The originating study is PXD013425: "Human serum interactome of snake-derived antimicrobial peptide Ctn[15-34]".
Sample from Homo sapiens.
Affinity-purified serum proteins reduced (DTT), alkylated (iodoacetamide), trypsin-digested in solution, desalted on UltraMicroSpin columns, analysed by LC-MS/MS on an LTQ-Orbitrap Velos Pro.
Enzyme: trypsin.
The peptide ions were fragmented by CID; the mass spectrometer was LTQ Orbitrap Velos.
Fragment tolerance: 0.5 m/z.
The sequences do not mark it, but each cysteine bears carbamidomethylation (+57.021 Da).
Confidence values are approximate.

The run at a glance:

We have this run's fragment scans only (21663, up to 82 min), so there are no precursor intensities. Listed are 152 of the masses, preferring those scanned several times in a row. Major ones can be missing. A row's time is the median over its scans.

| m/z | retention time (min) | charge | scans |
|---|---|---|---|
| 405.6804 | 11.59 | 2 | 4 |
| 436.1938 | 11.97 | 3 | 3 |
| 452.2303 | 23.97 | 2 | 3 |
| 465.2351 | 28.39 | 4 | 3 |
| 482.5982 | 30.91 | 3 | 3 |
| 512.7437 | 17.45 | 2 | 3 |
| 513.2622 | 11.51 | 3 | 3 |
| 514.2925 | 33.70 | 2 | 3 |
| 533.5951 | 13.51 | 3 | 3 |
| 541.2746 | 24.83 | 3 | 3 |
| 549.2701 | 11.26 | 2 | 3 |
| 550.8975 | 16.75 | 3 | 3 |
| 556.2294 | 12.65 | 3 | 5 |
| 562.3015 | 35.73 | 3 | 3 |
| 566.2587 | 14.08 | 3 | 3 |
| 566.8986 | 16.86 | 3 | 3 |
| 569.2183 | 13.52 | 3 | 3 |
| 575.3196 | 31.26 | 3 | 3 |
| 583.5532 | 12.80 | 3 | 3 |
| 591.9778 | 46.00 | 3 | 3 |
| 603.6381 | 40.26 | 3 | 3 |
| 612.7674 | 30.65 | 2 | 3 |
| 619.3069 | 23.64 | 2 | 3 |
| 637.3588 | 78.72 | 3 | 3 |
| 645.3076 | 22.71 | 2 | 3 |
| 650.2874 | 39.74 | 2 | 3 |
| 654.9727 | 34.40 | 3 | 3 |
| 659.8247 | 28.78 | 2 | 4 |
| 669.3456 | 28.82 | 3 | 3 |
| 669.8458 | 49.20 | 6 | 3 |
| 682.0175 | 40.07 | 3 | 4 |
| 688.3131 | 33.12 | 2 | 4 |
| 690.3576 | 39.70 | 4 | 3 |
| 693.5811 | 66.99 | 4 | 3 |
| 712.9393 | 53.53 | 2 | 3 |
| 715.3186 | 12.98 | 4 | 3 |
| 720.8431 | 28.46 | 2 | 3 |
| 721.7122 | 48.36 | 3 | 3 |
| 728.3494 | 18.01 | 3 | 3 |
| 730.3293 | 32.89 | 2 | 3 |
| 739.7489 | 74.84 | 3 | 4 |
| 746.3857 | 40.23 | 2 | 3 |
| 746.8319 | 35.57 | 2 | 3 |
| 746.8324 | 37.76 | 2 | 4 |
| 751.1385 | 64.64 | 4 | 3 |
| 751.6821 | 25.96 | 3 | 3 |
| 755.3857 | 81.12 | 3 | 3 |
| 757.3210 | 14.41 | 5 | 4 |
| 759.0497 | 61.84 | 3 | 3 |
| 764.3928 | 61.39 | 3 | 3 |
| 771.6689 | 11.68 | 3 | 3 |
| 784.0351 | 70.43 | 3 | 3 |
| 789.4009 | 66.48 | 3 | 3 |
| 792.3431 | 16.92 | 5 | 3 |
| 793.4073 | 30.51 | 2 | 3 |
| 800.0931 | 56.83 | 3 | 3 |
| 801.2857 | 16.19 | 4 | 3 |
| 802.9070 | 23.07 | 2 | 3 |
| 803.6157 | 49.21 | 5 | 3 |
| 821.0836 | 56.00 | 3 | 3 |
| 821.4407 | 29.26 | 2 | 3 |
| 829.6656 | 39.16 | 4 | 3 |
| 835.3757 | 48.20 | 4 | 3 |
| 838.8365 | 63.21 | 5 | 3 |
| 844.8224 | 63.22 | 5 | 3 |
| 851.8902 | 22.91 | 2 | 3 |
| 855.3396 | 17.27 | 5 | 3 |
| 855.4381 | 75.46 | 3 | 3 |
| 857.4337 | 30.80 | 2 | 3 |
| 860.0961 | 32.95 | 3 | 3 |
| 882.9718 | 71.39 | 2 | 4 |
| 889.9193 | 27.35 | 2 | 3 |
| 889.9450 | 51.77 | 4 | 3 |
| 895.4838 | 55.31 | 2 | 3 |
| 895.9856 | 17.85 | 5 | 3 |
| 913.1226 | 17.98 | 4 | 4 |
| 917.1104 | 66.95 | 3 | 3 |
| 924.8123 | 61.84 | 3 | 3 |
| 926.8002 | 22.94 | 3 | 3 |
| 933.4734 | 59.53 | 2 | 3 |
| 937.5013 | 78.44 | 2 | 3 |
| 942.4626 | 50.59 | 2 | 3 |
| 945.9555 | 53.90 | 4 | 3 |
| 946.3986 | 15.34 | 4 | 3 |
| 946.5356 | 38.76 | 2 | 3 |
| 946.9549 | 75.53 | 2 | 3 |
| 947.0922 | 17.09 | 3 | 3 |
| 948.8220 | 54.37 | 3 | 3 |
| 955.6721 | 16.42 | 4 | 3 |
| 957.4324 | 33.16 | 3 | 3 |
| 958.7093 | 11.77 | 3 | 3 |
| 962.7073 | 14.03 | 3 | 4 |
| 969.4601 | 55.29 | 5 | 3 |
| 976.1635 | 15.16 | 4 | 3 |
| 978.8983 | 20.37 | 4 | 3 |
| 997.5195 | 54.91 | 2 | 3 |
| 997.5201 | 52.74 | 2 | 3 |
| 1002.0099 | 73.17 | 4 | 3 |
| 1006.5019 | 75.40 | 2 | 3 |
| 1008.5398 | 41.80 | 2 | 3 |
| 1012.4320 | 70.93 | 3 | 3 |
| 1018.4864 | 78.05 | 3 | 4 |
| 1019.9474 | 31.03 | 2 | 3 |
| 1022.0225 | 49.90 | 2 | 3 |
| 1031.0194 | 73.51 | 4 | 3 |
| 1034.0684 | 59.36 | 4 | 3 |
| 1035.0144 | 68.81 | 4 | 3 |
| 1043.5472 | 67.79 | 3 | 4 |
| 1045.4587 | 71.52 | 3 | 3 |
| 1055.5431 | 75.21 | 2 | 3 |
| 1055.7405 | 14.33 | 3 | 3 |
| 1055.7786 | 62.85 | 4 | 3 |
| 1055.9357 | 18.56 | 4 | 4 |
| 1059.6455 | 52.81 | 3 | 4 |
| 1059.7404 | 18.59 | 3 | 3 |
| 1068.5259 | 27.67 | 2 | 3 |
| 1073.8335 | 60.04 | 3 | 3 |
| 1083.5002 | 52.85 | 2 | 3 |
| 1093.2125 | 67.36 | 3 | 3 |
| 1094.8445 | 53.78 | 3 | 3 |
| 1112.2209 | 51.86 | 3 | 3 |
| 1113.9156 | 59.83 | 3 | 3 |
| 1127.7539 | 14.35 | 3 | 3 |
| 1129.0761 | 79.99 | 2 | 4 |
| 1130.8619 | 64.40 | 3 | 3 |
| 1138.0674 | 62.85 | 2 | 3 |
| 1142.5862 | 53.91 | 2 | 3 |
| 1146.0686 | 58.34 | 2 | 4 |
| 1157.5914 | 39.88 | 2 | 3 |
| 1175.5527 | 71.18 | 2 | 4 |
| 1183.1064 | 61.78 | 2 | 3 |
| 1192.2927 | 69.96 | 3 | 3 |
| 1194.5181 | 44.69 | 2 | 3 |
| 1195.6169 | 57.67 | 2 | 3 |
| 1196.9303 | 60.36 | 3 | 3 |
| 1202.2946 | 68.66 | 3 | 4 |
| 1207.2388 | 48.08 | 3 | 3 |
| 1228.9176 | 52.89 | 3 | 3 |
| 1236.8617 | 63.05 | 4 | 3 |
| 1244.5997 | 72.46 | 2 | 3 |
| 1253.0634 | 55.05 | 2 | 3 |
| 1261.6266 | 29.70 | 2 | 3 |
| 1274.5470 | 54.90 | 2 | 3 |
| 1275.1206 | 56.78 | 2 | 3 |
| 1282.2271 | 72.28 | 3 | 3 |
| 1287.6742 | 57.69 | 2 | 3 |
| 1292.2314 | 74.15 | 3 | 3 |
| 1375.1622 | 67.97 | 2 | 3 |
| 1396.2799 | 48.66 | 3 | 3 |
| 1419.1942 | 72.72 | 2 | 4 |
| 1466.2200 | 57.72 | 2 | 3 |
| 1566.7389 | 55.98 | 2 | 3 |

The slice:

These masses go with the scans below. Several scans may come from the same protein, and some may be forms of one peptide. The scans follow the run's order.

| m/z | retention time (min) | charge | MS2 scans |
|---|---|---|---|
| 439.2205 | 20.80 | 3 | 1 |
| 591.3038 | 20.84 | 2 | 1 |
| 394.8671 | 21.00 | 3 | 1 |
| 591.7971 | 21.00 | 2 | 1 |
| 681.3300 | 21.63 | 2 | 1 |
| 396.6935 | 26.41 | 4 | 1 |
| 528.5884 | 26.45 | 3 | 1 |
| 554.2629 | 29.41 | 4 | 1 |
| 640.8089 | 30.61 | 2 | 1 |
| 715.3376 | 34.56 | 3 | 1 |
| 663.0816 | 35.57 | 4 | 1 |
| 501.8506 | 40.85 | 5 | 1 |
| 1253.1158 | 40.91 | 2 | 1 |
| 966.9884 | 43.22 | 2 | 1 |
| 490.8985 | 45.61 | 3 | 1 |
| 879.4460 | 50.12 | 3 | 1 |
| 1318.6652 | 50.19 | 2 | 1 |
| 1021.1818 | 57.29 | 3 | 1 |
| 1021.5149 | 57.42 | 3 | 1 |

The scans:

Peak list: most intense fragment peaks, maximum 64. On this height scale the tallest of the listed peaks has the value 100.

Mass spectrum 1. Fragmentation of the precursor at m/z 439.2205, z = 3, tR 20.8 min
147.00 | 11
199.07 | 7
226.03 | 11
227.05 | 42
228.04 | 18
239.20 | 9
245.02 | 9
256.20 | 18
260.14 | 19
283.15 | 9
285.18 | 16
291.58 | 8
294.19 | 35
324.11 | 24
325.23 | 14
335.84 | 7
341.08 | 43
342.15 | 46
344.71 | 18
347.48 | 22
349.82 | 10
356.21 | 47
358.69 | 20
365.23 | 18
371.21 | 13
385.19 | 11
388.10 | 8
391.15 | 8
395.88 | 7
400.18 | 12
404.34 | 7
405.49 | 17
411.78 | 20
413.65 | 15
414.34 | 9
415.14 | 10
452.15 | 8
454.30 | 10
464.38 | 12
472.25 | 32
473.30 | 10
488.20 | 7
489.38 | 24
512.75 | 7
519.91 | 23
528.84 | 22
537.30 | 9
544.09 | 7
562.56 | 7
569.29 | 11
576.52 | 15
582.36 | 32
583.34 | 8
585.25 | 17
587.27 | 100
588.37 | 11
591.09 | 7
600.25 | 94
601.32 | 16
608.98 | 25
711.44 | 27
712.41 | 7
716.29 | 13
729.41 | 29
Rank 1: VRESDEE(-18.01)TQIK, high, 85%
From: Apolipoprotein B-100 (APOB, P04114)
Peak annotations: 147.00 -> y1, 260.14 -> y2, 489.38 -> y4, 600.25 -> y5, 729.41 -> y6, 365.23 -> y6++, 608.98 -> y10++, 256.20 -> b2, 385.19 -> b3, 472.25 -> b4, 587.27 -> b5, 294.19 -> b5++, 716.29 -> b6, 358.69 -> b6++, 528.84 -> b9++, 585.25 -> b10++, 371.21 -> y3-NH3, 569.29 -> b5-H2O, 349.82 -> b6-H2O++, 519.91 -> b9-H2O++, 473.30 -> b4 iso1, 588.37 -> b5 iso1, 601.32 -> y5 iso1

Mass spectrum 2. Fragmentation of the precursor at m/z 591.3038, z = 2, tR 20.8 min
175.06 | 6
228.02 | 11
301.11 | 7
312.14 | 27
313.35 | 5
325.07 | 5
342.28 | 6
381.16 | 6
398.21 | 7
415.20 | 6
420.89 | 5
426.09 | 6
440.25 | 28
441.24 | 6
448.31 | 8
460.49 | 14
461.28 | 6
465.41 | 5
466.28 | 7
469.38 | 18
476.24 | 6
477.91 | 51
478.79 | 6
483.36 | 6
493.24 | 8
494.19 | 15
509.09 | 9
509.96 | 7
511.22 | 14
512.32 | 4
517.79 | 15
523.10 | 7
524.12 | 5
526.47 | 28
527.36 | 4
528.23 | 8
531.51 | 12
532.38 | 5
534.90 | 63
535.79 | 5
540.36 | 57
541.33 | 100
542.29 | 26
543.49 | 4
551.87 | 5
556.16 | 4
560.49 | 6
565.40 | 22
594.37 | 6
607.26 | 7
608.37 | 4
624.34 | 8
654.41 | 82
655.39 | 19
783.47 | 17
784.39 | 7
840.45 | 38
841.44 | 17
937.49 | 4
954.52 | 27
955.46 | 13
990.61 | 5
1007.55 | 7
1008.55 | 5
Rank 1: LNNGEITQHR, very high, 99%
From: C4b-binding protein alpha chain (C4BPA, P04003)
Peak annotations: 175.06 -> y1, 312.14 -> y2, 440.25 -> y3, 541.33 -> y4, 654.41 -> y5, 783.47 -> y6, 840.45 -> y7, 420.89 -> y7++, 954.52 -> y8, 477.91 -> y8++, 534.90 -> y9++, 228.02 -> b2, 342.28 -> b3, 528.23 -> b5, 1007.55 -> b9, 937.49 -> y8-NH3, 325.07 -> b3-NH3, 381.16 -> b4-H2O, 511.22 -> b5-NH3, 624.34 -> b6-NH3, 441.24 -> y3 iso1, 512.32 -> b5-NH3 iso1, 542.29 -> y4 iso1, 655.39 -> y5 iso1, 784.39 -> y6 iso1, 841.44 -> y7 iso1, 955.46 -> y8 iso1, 1008.55 -> b9 iso1

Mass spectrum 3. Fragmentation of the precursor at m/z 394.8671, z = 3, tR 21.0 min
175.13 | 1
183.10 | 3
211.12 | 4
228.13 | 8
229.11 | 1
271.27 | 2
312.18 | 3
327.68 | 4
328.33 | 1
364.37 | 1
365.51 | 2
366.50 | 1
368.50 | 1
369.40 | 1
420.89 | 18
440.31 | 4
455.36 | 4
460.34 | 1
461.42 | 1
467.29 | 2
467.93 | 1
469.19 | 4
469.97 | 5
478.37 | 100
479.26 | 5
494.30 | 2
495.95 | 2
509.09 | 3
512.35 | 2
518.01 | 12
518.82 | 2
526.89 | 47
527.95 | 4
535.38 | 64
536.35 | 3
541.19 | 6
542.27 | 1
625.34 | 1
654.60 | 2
Against scan 2, the neutral mass is about 0.99 Da heavier. The peaks in common include that scan's b2, y2, y3, y4, y7++, y8++ and y9++.
Rank 1: LNN(+0.98)GEITQHR, high, 90%
From: C4b-binding protein alpha chain (C4BPA, P04003)
Peak annotations: 312.18 -> y2, 440.31 -> y3, 541.19 -> y4, 327.68 -> y5++, 420.89 -> y7++, 478.37 -> y8++, 535.38 -> y9++, 228.13 -> b2, 211.12 -> b2-NH3, 542.27 -> y4 iso1

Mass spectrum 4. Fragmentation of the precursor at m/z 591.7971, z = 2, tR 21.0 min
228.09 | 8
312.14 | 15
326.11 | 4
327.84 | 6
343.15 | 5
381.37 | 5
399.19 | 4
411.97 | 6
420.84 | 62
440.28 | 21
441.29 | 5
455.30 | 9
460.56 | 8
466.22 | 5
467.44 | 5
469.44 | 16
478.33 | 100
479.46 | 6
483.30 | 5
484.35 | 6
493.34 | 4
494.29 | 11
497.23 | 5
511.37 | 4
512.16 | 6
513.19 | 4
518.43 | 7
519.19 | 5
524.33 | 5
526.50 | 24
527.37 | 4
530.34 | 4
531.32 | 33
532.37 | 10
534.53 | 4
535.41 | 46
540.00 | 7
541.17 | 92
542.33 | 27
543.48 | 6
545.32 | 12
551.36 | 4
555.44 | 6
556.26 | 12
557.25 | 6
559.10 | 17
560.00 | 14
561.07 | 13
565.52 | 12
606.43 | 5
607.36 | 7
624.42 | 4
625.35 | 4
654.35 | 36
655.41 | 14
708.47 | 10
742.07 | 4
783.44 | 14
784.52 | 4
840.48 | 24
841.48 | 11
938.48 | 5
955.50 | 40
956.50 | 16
Same neutral mass as scan 3, at another charge and at about the same time. The peaks in common include that scan's b2, y2, y3, y4, y5++, y7++, y8++ and y9++.
Rank 1: LNN(+0.98)GEITQHR, high, 90%
From: C4b-binding protein alpha chain (C4BPA, P04003)
Peak annotations: 312.14 -> y2, 440.28 -> y3, 541.17 -> y4, 654.35 -> y5, 327.84 -> y5++, 783.44 -> y6, 840.48 -> y7, 420.84 -> y7++, 955.50 -> y8, 478.33 -> y8++, 535.41 -> y9++, 228.09 -> b2, 343.15 -> b3, 524.33 -> y4-NH3, 938.48 -> y8-NH3, 469.44 -> y8-H2O++, 526.50 -> y9-H2O++, 326.11 -> b3-NH3, 512.16 -> b5-NH3, 624.42 -> b6-H2O, 441.29 -> y3 iso1, 542.33 -> y4 iso1, 655.41 -> y5 iso1, 784.52 -> y6 iso1, 841.48 -> y7 iso1, 956.50 -> y8 iso1

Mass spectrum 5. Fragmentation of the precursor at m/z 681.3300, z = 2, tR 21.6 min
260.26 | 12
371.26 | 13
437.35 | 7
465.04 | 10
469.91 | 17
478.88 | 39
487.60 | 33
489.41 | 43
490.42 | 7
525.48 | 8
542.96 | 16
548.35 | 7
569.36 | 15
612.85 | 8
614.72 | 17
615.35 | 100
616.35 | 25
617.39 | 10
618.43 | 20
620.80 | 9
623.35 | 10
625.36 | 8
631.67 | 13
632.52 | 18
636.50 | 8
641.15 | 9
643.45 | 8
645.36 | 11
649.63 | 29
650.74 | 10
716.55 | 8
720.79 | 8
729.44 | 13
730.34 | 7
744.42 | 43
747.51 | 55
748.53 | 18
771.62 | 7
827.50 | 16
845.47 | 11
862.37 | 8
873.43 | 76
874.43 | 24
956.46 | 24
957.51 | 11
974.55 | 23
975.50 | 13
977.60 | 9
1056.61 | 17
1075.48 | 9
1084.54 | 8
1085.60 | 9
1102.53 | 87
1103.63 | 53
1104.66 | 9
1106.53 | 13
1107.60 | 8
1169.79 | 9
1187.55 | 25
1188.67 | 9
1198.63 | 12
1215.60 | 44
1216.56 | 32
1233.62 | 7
Rank 1: VRES(+27.99)DEETQIK, high, 90%
From: Apolipoprotein B-100 (APOB, P04114)
Peak annotations: 260.26 -> y2, 489.41 -> y4, 618.43 -> y5, 747.51 -> y6, 862.37 -> y7, 977.60 -> y8, 1106.53 -> y9, 615.35 -> b5, 744.42 -> b6, 873.43 -> b7, 437.35 -> b7++, 974.55 -> b8, 1102.53 -> b9, 1215.60 -> b10, 371.26 -> y3-NH3, 729.44 -> y6-H2O, 956.46 -> b8-H2O, 1084.54 -> b9-H2O, 1085.60 -> b9-NH3, 1198.63 -> b10-NH3, 845.47 -> y7-NH3 or a7, 490.42 -> y4 iso1, 616.35 -> b5 iso1, 748.53 -> y6 iso1, 874.43 -> b7 iso1, 957.51 -> b8-H2O iso1, 975.50 -> b8 iso1, 1103.63 -> b9 iso1, 1107.60 -> y9 iso1, 1216.56 -> b10 iso1

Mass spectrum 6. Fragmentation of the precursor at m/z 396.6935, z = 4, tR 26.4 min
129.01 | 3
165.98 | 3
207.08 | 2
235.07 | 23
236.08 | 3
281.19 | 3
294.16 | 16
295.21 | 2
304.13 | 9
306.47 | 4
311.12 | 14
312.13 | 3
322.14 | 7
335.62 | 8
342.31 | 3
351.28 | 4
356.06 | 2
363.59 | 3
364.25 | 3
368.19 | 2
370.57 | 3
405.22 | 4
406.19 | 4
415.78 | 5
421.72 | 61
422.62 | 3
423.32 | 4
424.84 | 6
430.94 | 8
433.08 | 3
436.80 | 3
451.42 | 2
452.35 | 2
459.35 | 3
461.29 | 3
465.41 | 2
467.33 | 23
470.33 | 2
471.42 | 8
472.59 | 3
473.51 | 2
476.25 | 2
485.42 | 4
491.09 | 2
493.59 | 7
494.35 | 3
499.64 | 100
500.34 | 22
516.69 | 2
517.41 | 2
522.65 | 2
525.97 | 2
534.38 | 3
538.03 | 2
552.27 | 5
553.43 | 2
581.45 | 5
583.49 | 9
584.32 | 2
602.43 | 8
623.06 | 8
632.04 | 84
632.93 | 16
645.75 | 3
Rank 1: SPHPPEKCVEEFK, very high, 99%
From: Apolipoprotein M (APOM, O95445)
Peak annotations: 294.16 -> y2, 423.32 -> y3, 552.27 -> y4, 583.49 -> y9++, 632.04 -> y10++, 421.72 -> y10+++, 499.64 -> y12+++, 322.14 -> b3, 304.13 -> b3-H2O, 467.33 -> b8++ or y11+++, 553.43 -> y4 iso1

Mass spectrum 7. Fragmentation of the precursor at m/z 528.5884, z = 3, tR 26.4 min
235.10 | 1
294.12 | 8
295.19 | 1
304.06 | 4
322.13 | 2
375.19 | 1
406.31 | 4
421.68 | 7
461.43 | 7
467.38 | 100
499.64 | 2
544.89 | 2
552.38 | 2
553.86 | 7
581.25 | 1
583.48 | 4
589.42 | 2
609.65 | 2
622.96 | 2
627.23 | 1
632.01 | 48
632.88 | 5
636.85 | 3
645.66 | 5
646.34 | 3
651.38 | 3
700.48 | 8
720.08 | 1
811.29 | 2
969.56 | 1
Same neutral mass as scan 6, at another charge and at about the same time. The peaks in common include scan 6's y9++, y10++ and y10+++.
Rank 1: SPHPPEKCVEEFK, very high, 99%
From: Apolipoprotein M (APOM, O95445)
Peak annotations: 651.38 -> y5, 583.48 -> y9++, 632.01 -> y10++, 421.68 -> y10+++, 700.48 -> y11++, 304.06 -> b3-H2O, 636.85 -> b11-H2O++, 467.38 -> b8++ or y11+++

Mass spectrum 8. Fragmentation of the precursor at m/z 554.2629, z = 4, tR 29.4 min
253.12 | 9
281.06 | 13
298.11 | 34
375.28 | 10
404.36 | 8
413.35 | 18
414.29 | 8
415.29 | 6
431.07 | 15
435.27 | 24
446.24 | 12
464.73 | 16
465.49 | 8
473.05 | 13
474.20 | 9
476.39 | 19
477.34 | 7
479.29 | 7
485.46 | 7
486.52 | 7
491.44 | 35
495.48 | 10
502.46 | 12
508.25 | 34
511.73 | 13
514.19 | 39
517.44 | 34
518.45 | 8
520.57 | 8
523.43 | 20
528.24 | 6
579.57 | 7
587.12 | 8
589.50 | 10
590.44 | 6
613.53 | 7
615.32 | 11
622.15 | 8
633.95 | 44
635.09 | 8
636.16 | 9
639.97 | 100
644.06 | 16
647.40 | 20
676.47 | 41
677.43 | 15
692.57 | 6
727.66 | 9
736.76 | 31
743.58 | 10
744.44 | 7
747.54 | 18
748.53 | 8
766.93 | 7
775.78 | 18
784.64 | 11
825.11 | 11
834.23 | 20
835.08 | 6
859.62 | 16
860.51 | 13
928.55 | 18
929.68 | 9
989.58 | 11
Rank 1: CHPGYKPTTDEPT(-18.01)TVICQK, moderate, 65% / CHPGYKPTTDEPTT(-18.01)VICQK, very low, 15%
From: C4b-binding protein alpha chain (C4BPA, P04003)
Peak annotations, assuming the first: 435.27 -> y3, 647.40 -> y5, 928.55 -> y8, 736.76 -> y13++, 639.97 -> y17+++, 298.11 -> b2, 615.32 -> b5, 579.57 -> b10++, 644.06 -> b11++, 692.57 -> b12++, 784.64 -> b14++, 523.43 -> b14+++, 834.23 -> b15++, 825.11 -> b15-H2O++, 929.68 -> y8 iso1

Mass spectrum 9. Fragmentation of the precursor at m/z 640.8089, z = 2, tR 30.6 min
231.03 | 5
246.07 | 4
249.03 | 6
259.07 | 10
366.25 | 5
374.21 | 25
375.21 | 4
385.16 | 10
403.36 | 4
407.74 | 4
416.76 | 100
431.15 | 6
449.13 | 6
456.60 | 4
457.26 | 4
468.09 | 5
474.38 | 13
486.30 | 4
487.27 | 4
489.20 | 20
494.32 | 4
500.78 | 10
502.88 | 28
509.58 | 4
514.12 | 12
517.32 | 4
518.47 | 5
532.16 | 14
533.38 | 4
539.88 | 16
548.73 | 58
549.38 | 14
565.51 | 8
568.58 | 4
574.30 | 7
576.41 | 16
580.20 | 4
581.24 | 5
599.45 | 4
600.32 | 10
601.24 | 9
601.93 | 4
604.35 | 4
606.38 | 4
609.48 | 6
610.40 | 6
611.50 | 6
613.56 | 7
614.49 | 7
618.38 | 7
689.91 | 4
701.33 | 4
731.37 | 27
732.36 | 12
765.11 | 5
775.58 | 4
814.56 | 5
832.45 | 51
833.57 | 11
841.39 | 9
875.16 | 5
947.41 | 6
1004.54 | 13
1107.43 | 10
Rank 1: EFGN(+0.98)TLEDKAR, very high, 99%
From: Apolipoprotein C-I (APOC1, P02654)
Peak annotations: 246.07 -> y2, 374.21 -> y3, 489.20 -> y4, 618.38 -> y5, 731.37 -> y6, 366.25 -> y6++, 832.45 -> y7, 416.76 -> y7++, 947.41 -> y8, 474.38 -> y8++, 1004.54 -> y9, 502.88 -> y9++, 576.41 -> y10++, 449.13 -> b4, 600.32 -> y5-H2O, 259.07 -> b2-H2O, 431.15 -> b4-H2O, 532.16 -> b5-H2O, 249.03 -> a2, 375.21 -> y3 iso1, 732.36 -> y6 iso1, 833.57 -> y7 iso1

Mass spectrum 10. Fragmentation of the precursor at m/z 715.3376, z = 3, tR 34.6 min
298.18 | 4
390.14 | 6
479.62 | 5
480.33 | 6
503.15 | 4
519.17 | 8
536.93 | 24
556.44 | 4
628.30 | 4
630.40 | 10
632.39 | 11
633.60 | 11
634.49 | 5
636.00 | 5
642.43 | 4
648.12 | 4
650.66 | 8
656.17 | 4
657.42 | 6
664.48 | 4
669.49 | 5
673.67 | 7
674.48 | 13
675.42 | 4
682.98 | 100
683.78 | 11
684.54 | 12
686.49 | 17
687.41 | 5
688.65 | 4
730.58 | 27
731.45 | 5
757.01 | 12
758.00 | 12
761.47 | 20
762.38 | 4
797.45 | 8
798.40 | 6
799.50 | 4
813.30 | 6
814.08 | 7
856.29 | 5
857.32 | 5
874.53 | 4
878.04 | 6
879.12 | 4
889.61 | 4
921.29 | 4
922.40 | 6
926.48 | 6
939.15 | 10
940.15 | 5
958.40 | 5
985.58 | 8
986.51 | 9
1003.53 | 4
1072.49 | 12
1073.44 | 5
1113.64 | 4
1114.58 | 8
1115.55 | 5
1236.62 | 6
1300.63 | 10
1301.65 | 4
Rank 1: RAGGQCPACGGPTLELESQR, very high, 99%
From: Inhibin beta C chain (INHBC, P55103)
Peak annotations: 390.14 -> y3, 519.17 -> y4, 632.39 -> y5, 761.47 -> y6, 874.53 -> y7, 630.40 -> b6, 958.40 -> b9, 636.00 -> b13++, 757.01 -> b15++, 878.04 -> b17++, 682.98 -> b14-H2O++, 536.93 -> b11++ or y9++, 985.58 -> b19++ or y19-H2O++, 1072.49 -> b11 or y9, 762.38 -> y6 iso1

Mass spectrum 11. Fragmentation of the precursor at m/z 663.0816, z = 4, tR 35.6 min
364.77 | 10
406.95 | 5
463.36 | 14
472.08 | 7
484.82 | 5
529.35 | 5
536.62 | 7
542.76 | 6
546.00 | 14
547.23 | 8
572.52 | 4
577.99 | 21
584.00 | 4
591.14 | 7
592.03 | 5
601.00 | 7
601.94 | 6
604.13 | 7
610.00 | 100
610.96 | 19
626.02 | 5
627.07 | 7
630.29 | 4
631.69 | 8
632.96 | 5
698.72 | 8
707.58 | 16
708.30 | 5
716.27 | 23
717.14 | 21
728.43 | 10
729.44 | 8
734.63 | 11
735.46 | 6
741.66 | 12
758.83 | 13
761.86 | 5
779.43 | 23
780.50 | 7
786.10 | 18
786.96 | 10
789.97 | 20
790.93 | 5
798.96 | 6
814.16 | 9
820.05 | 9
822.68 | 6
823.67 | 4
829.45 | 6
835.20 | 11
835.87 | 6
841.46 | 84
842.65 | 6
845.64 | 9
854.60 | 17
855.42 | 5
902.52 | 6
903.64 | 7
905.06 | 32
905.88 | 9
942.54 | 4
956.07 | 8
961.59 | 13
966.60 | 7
Rank 1: KWIYHLTEGSTDLRTEGRPDM(+15.99)K, very high, 99%
From: Apolipoprotein M (APOM, O95445)
Peak annotations: 610.00 -> y10++, 789.97 -> y14++, 854.60 -> y15++, 905.06 -> y16++, 961.59 -> y17++, 741.66 -> y19+++, 779.43 -> y20+++, 728.43 -> b5, 364.77 -> b5++, 841.46 -> b6, 942.54 -> b7, 716.27 -> b12++, 707.58 -> b12-H2O++, 835.20 -> b21+++ or y21-H2O+++, 842.65 -> b6 iso1

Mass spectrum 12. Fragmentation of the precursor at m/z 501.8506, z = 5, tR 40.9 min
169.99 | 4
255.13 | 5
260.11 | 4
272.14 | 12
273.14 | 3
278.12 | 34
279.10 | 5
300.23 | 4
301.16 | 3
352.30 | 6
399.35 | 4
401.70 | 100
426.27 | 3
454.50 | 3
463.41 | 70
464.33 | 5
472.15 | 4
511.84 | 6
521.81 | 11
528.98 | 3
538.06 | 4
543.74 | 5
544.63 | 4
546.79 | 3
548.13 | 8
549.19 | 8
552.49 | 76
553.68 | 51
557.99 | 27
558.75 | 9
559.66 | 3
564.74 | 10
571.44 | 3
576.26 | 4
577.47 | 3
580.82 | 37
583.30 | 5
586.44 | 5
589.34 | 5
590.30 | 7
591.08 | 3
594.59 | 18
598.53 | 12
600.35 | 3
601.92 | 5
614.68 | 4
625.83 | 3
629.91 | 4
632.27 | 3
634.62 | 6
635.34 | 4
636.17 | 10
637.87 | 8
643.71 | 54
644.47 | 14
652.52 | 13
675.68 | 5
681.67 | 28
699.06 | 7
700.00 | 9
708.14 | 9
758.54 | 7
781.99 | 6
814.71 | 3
Rank 1: WIYHLTEGSTDLRTEGRPDMK, very high, 99%
From: Apolipoprotein M (APOM, O95445)
Peak annotations: 278.12 -> y2, 401.70 -> y10+++, 781.99 -> y14++, 521.81 -> y14+++, 564.74 -> y15+++, 598.53 -> y16+++, 636.17 -> y17+++, 681.67 -> y18+++, 300.23 -> b2, 463.41 -> b3, 600.35 -> b4, 594.59 -> b10++, 652.52 -> b11++, 700.00 -> b12-H2O++, 272.14 -> a2, 464.33 -> b3 iso1

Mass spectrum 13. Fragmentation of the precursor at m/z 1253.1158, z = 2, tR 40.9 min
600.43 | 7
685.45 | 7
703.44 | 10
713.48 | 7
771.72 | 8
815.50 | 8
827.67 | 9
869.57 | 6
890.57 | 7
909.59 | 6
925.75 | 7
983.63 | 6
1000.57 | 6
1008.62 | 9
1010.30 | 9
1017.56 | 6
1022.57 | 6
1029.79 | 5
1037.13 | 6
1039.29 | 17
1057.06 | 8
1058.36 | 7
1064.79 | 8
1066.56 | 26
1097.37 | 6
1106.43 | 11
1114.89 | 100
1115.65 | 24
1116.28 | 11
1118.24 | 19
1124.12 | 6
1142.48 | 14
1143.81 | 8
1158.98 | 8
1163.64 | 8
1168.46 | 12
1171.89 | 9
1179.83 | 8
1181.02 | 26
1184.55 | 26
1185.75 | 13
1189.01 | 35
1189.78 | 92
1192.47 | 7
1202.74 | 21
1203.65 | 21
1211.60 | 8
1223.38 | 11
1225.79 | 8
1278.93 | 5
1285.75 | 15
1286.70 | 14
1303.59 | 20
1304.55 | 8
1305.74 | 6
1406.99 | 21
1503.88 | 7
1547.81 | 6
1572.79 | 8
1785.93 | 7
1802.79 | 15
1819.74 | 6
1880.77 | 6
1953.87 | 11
Rank 1: WIYHLTEGSTDLRTEGRPDMK, very high, 99%
From: Apolipoprotein M (APOM, O95445)
Peak annotations: 703.44 -> y6, 1202.74 -> y10, 600.43 -> b4, 713.48 -> b5, 1000.57 -> b8, 1189.01 -> b10, 1303.59 -> b11, 1572.79 -> b13, 1802.79 -> b15, 1008.62 -> b17++, 1114.89 -> b19++, 815.50 -> y7-NH3, 1184.55 -> y10-H2O, 1285.75 -> b11-H2O, 1785.93 -> b15-NH3, 1286.70 -> b11-H2O iso1, 1304.55 -> b11 iso1

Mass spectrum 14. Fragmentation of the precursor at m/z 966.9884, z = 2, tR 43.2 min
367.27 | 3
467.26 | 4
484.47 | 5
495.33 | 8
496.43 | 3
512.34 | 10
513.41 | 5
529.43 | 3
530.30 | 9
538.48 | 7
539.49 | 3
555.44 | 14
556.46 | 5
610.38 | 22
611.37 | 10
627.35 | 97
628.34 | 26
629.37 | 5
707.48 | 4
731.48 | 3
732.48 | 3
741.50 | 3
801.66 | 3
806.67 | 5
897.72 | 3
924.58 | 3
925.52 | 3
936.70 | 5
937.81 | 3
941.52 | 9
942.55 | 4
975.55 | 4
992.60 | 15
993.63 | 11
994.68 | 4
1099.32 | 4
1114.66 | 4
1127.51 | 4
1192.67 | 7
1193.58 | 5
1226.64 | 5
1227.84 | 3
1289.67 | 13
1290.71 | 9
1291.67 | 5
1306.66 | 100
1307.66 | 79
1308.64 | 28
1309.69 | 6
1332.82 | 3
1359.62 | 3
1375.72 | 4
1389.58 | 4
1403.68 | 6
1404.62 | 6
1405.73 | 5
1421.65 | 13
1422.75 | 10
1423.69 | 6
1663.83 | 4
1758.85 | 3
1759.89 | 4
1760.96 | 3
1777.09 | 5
Rank 1: RNLQN(+0.98)NAEWVYQGAIR, very high, 98%
From: Apolipoprotein B-100 (APOB, P04114)
Peak annotations: 707.48 -> y6, 992.60 -> y8, 1192.67 -> y10, 1306.66 -> y11, 1421.65 -> y12, 512.34 -> b4, 627.35 -> b5, 741.50 -> b6, 941.52 -> b8, 1127.51 -> b9, 1226.64 -> b10, 1389.58 -> b11, 975.55 -> y8-NH3, 1289.67 -> y11-NH3, 1403.68 -> y12-H2O, 1404.62 -> y12-NH3, 1759.89 -> y15-NH3, 367.27 -> b3-NH3, 495.33 -> b4-NH3, 610.38 -> b5-NH3, 924.58 -> b8-NH3, 555.44 -> b9-H2O++, 484.47 -> a4, 496.43 -> b4-NH3 iso1, 611.37 -> b5-NH3 iso1, 628.34 -> b5 iso1, 942.55 -> b8 iso1, 993.63 -> y8 iso1, 1193.58 -> y10 iso1, 1290.71 -> y11-NH3 iso1, 1307.66 -> y11 iso1, 1405.73 -> y12-NH3 iso1, 1422.75 -> y12 iso1, 1760.96 -> y15-NH3 iso1

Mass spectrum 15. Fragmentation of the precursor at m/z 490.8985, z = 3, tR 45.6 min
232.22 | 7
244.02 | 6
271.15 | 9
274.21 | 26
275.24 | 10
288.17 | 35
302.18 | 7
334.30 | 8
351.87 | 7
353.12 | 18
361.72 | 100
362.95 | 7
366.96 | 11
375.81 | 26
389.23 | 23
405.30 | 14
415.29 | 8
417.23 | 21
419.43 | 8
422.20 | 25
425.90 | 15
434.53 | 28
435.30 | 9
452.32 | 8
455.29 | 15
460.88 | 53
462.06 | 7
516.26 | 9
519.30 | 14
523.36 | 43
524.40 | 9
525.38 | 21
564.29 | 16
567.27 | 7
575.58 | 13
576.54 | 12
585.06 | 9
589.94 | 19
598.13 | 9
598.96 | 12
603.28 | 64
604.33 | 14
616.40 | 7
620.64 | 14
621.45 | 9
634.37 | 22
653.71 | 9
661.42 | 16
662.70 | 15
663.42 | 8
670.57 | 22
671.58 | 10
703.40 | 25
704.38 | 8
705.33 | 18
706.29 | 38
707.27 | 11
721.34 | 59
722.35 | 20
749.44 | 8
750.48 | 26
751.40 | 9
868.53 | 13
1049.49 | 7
Rank 1: MREWFSE(-18.01)TFQK, moderate, 80% / MREWFSET(-18.01)FQK, very low, 5%
From: Apolipoprotein C-I (APOC1, P02654)
Peak annotations, assuming the first: 275.24 -> y2, 422.20 -> y3, 523.36 -> y4, 634.37 -> y5, 721.34 -> y6, 868.53 -> y7, 670.57 -> y10++, 288.17 -> b2, 417.23 -> b3, 603.28 -> b4, 302.18 -> b4++, 750.48 -> b5, 375.81 -> b5++, 419.43 -> b6++, 1049.49 -> b8, 525.38 -> b8++, 598.96 -> b9++, 616.40 -> y5-H2O, 703.40 -> y6-H2O, 271.15 -> b2-NH3, 516.26 -> b8-H2O++, 589.94 -> b9-H2O++, 389.23 -> a3, 524.40 -> y4 iso1, 604.33 -> b4 iso1, 704.38 -> y6-H2O iso1, 722.35 -> y6 iso1, 751.40 -> b5 iso1

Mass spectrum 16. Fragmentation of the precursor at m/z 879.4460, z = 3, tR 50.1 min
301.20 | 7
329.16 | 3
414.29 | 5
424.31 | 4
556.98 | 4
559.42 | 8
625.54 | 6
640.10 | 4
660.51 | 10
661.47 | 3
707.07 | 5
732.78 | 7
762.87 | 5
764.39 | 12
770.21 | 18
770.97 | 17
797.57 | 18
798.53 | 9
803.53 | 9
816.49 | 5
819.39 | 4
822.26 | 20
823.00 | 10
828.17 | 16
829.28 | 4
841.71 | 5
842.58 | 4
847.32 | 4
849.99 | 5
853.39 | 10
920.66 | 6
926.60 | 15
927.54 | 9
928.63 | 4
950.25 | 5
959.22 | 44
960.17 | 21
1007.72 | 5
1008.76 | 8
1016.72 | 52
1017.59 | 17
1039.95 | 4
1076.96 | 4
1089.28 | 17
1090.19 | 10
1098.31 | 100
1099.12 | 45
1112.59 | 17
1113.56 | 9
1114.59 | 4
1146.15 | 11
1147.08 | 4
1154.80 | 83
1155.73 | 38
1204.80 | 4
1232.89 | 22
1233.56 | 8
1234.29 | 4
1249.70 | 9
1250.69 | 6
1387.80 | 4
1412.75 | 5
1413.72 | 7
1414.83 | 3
Rank 1: ATGVLYDYVNKYHWEHTGLTLR, very high, 99%
From: Apolipoprotein B-100 (APOB, P04114)
Peak annotations: 559.42 -> y5, 660.51 -> y6, 797.57 -> y7, 926.60 -> y8, 1112.59 -> y9, 556.98 -> y9++, 1249.70 -> y10, 625.54 -> y10++, 1412.75 -> y11, 707.07 -> y11++, 828.17 -> y13++, 959.22 -> y15++, 1016.72 -> y16++, 1098.31 -> y17++, 1154.80 -> y18++, 770.21 -> y18+++, 803.53 -> y19+++, 1232.89 -> y20++, 822.26 -> y20+++, 329.16 -> b4, 1387.80 -> b12, 762.87 -> b13++, 920.66 -> b15++, 1007.72 -> y16-H2O++, 1089.28 -> y17-H2O++, 424.31 -> b5-H2O, 661.47 -> y6 iso1, 798.53 -> y7 iso1, 927.54 -> y8 iso1, 1113.56 -> y9 iso1, 1250.69 -> y10 iso1

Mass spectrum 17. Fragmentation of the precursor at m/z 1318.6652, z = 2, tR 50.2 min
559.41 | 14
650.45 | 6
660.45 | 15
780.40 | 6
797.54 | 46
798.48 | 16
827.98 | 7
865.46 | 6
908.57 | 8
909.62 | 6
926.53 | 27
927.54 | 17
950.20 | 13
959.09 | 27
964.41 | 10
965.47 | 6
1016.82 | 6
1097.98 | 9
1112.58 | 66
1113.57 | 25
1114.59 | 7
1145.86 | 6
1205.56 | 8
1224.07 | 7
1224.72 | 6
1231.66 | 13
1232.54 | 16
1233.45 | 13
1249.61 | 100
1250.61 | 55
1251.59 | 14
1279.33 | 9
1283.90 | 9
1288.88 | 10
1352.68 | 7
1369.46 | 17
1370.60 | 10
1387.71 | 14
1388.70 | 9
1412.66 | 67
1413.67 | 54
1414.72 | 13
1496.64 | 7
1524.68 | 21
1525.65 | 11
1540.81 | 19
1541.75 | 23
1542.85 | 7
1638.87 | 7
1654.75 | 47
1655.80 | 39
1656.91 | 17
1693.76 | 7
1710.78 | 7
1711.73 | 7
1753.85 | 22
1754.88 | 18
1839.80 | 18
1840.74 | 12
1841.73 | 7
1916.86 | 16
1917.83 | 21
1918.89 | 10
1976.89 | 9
The same neutral mass as scan 16, at another charge and at about the same time. Recurring here: that scan's y7, y8, y9, y10, y11, y13++, y15++ and y17++.
Rank 1: ATGVLYDYVNKYHWEHTGLTLR, very high, 99%
From: Apolipoprotein B-100 (APOB, P04114)
Peak annotations: 559.41 -> y5, 660.45 -> y6, 797.54 -> y7, 926.53 -> y8, 1112.58 -> y9, 1249.61 -> y10, 1412.66 -> y11, 1540.81 -> y12, 1654.75 -> y13, 827.98 -> y13++, 1753.85 -> y14, 1916.86 -> y15, 959.09 -> y15++, 1097.98 -> y17++, 1224.72 -> b11, 1387.71 -> b12, 1524.68 -> b13, 1710.78 -> b14, 1839.80 -> b15, 1976.89 -> b16, 780.40 -> y7-NH3, 908.57 -> y8-H2O, 865.46 -> b8-H2O, 964.41 -> b9-H2O, 1693.76 -> b14-NH3, 1496.64 -> a13, 1231.66 -> b21++ or y10-H2O, 1232.54 -> y10-NH3 or y20++, 798.48 -> y7 iso1, 909.62 -> y8-H2O iso1, 927.54 -> y8 iso1, 965.47 -> b9-H2O iso1, 1113.57 -> y9 iso1, 1250.61 -> y10 iso1, 1388.70 -> b12 iso1, 1413.67 -> y11 iso1, 1525.65 -> b13 iso1, 1655.80 -> y13 iso1, 1711.73 -> b14 iso1, 1754.88 -> y14 iso1, 1840.74 -> b15 iso1, 1917.83 -> y15 iso1

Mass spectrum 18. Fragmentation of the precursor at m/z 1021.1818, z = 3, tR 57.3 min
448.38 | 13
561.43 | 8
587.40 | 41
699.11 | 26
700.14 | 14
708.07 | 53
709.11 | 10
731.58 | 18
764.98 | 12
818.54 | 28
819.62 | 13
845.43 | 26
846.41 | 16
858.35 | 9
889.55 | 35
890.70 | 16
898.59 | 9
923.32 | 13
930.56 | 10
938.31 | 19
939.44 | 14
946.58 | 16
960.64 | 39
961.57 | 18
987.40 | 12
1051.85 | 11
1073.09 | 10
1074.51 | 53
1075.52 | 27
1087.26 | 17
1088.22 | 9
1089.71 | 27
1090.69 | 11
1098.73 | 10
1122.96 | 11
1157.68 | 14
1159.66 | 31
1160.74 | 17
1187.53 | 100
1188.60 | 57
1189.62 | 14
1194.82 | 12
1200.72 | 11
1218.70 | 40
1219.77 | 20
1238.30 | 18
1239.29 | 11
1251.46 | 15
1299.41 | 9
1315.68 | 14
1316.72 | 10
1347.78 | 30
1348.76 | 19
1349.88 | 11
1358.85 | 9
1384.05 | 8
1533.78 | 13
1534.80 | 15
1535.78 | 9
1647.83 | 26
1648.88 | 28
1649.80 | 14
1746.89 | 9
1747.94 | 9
Rank 1: VRESDEETQIKVNWEEEAASGLLTSLK, very high, 99%
From: Apolipoprotein B-100 (APOB, P04114)
Peak annotations: 448.38 -> y4, 561.43 -> y5, 731.58 -> y7, 818.54 -> y8, 889.55 -> y9, 960.64 -> y10, 1089.71 -> y11, 1218.70 -> y12, 1347.78 -> y13, 1533.78 -> y14, 1647.83 -> y15, 1746.89 -> y16, 938.31 -> y17++, 1238.30 -> y22++, 587.40 -> b5, 845.43 -> b7, 946.58 -> b8, 1074.51 -> b9, 1187.53 -> b10, 1315.68 -> b11, 708.07 -> b12++, 764.98 -> b13++, 987.40 -> b16++, 1051.85 -> b17++, 1087.26 -> b18++, 1122.96 -> b19++, 1194.82 -> b21++, 1251.46 -> b22++, 1200.72 -> y12-H2O, 1159.66 -> a10, 819.62 -> y8 iso1, 846.41 -> b7 iso1, 890.70 -> y9 iso1, 961.57 -> y10 iso1, 1075.52 -> b9 iso1, 1090.69 -> y11 iso1, 1188.60 -> b10 iso1, 1219.77 -> y12 iso1, 1316.72 -> b11 iso1, 1348.76 -> y13 iso1, 1534.80 -> y14 iso1, 1648.88 -> y15 iso1, 1747.94 -> y16 iso1

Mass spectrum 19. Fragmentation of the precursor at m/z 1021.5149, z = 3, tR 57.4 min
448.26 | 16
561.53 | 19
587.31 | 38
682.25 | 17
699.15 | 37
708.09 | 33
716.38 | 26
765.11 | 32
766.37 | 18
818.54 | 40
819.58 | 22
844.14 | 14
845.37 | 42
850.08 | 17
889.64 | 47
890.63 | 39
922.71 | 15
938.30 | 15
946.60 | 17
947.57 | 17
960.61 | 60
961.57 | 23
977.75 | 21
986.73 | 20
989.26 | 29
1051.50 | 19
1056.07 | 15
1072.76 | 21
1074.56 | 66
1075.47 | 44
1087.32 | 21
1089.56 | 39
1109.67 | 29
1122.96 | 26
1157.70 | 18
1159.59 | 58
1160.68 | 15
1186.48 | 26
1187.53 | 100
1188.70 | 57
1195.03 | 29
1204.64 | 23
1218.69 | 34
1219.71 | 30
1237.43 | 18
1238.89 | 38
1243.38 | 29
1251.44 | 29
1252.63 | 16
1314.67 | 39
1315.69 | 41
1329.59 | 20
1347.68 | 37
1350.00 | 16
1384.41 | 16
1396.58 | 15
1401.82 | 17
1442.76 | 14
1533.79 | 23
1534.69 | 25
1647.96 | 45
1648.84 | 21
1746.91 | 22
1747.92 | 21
Against scan 18, this peptide measures about 1.00 Da heavier. The peaks in common include scan 18's y5, y8, y9, y10, y11, y12, y13 and y14.
Rank 1: VRESDEETQIKVN(+0.98)WEEEAASGLLTSLK, low, 60% / VRESDEETQIKVNWEEEAASGLLTSLK with an M+1 precursor, very low, 30%
From: Apolipoprotein B-100 (APOB, P04114)
Peak annotations, assuming the first: 448.26 -> y4, 561.53 -> y5, 818.54 -> y8, 889.64 -> y9, 960.61 -> y10, 1089.56 -> y11, 1218.69 -> y12, 1347.68 -> y13, 1533.79 -> y14, 1109.67 -> y20++, 1238.89 -> y22++, 587.31 -> b5, 716.38 -> b6, 845.37 -> b7, 1074.56 -> b9, 1187.53 -> b10, 1315.69 -> b11, 708.09 -> b12++, 765.11 -> b13++, 1122.96 -> b19++, 1195.03 -> b21++, 1251.44 -> b22++, 1157.70 -> b20-H2O++, 1159.59 -> a10, 819.58 -> y8 iso1, 961.57 -> y10 iso1, 1075.47 -> b9 iso1, 1188.70 -> b10 iso1, 1219.71 -> y12 iso1, 1534.69 -> y14 iso1

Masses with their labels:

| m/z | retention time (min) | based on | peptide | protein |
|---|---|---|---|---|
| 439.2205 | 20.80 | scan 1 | VRESDEE(-18.01)TQIK | APOB |
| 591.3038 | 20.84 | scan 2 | LNNGEITQHR | C4BPA |
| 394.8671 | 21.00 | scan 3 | LNN(+0.98)GEITQHR | C4BPA |
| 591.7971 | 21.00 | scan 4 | LNN(+0.98)GEITQHR | C4BPA |
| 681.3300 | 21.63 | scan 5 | VRES(+27.99)DEETQIK | APOB |
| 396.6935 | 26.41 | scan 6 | SPHPPEKCVEEFK | APOM |
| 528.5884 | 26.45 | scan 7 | SPHPPEKCVEEFK | APOM |
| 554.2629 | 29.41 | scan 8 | CHPGYKPTTDEPT(-18.01)TVICQK (site uncertain) | C4BPA |
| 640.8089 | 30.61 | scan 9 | EFGN(+0.98)TLEDKAR | APOC1 |
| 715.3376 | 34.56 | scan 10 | RAGGQCPACGGPTLELESQR | INHBC |
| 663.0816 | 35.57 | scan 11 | KWIYHLTEGSTDLRTEGRPDM(+15.99)K | APOM |
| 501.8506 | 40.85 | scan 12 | WIYHLTEGSTDLRTEGRPDMK | APOM |
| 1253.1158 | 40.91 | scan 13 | WIYHLTEGSTDLRTEGRPDMK | APOM |
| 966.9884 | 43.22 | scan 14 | RNLQN(+0.98)NAEWVYQGAIR | APOB |
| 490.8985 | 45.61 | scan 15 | MREWFSE(-18.01)TFQK (site uncertain) | APOC1 |
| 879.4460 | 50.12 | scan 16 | ATGVLYDYVNKYHWEHTGLTLR | APOB |
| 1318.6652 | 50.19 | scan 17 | ATGVLYDYVNKYHWEHTGLTLR | APOB |
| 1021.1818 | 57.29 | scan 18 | VRESDEETQIKVNWEEEAASGLLTSLK | APOB |
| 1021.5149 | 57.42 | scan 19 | VRESDEETQIKVN(+0.98)WEEEAASGLLTSLK (uncertain) | APOB |

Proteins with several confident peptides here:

- Scans 1, 5, 14, 16, 17, 18 and 19: 4 peptides of Apolipoprotein B-100 (APOB, P04114). These scans cover residues 4045-4071, 4077-4098 and 4106-4121 of its 4563 residues.
- Scans 2, 3, 4 and 8: 2 peptides of C4b-binding protein alpha chain (C4BPA, P04003). These scans cover residues 332-350 and 370-379 of its 597 residues.
- Scans 6, 7, 11, 12 and 13: 3 peptides of Apolipoprotein M (APOM, O95445). These scans cover residues 99-120 and 150-162 of its 188 residues.
- Scans 9 and 15: 2 peptides of Apolipoprotein C-I (APOC1, P02654). These scans cover residues 39-49 and 64-74 of its 83 residues.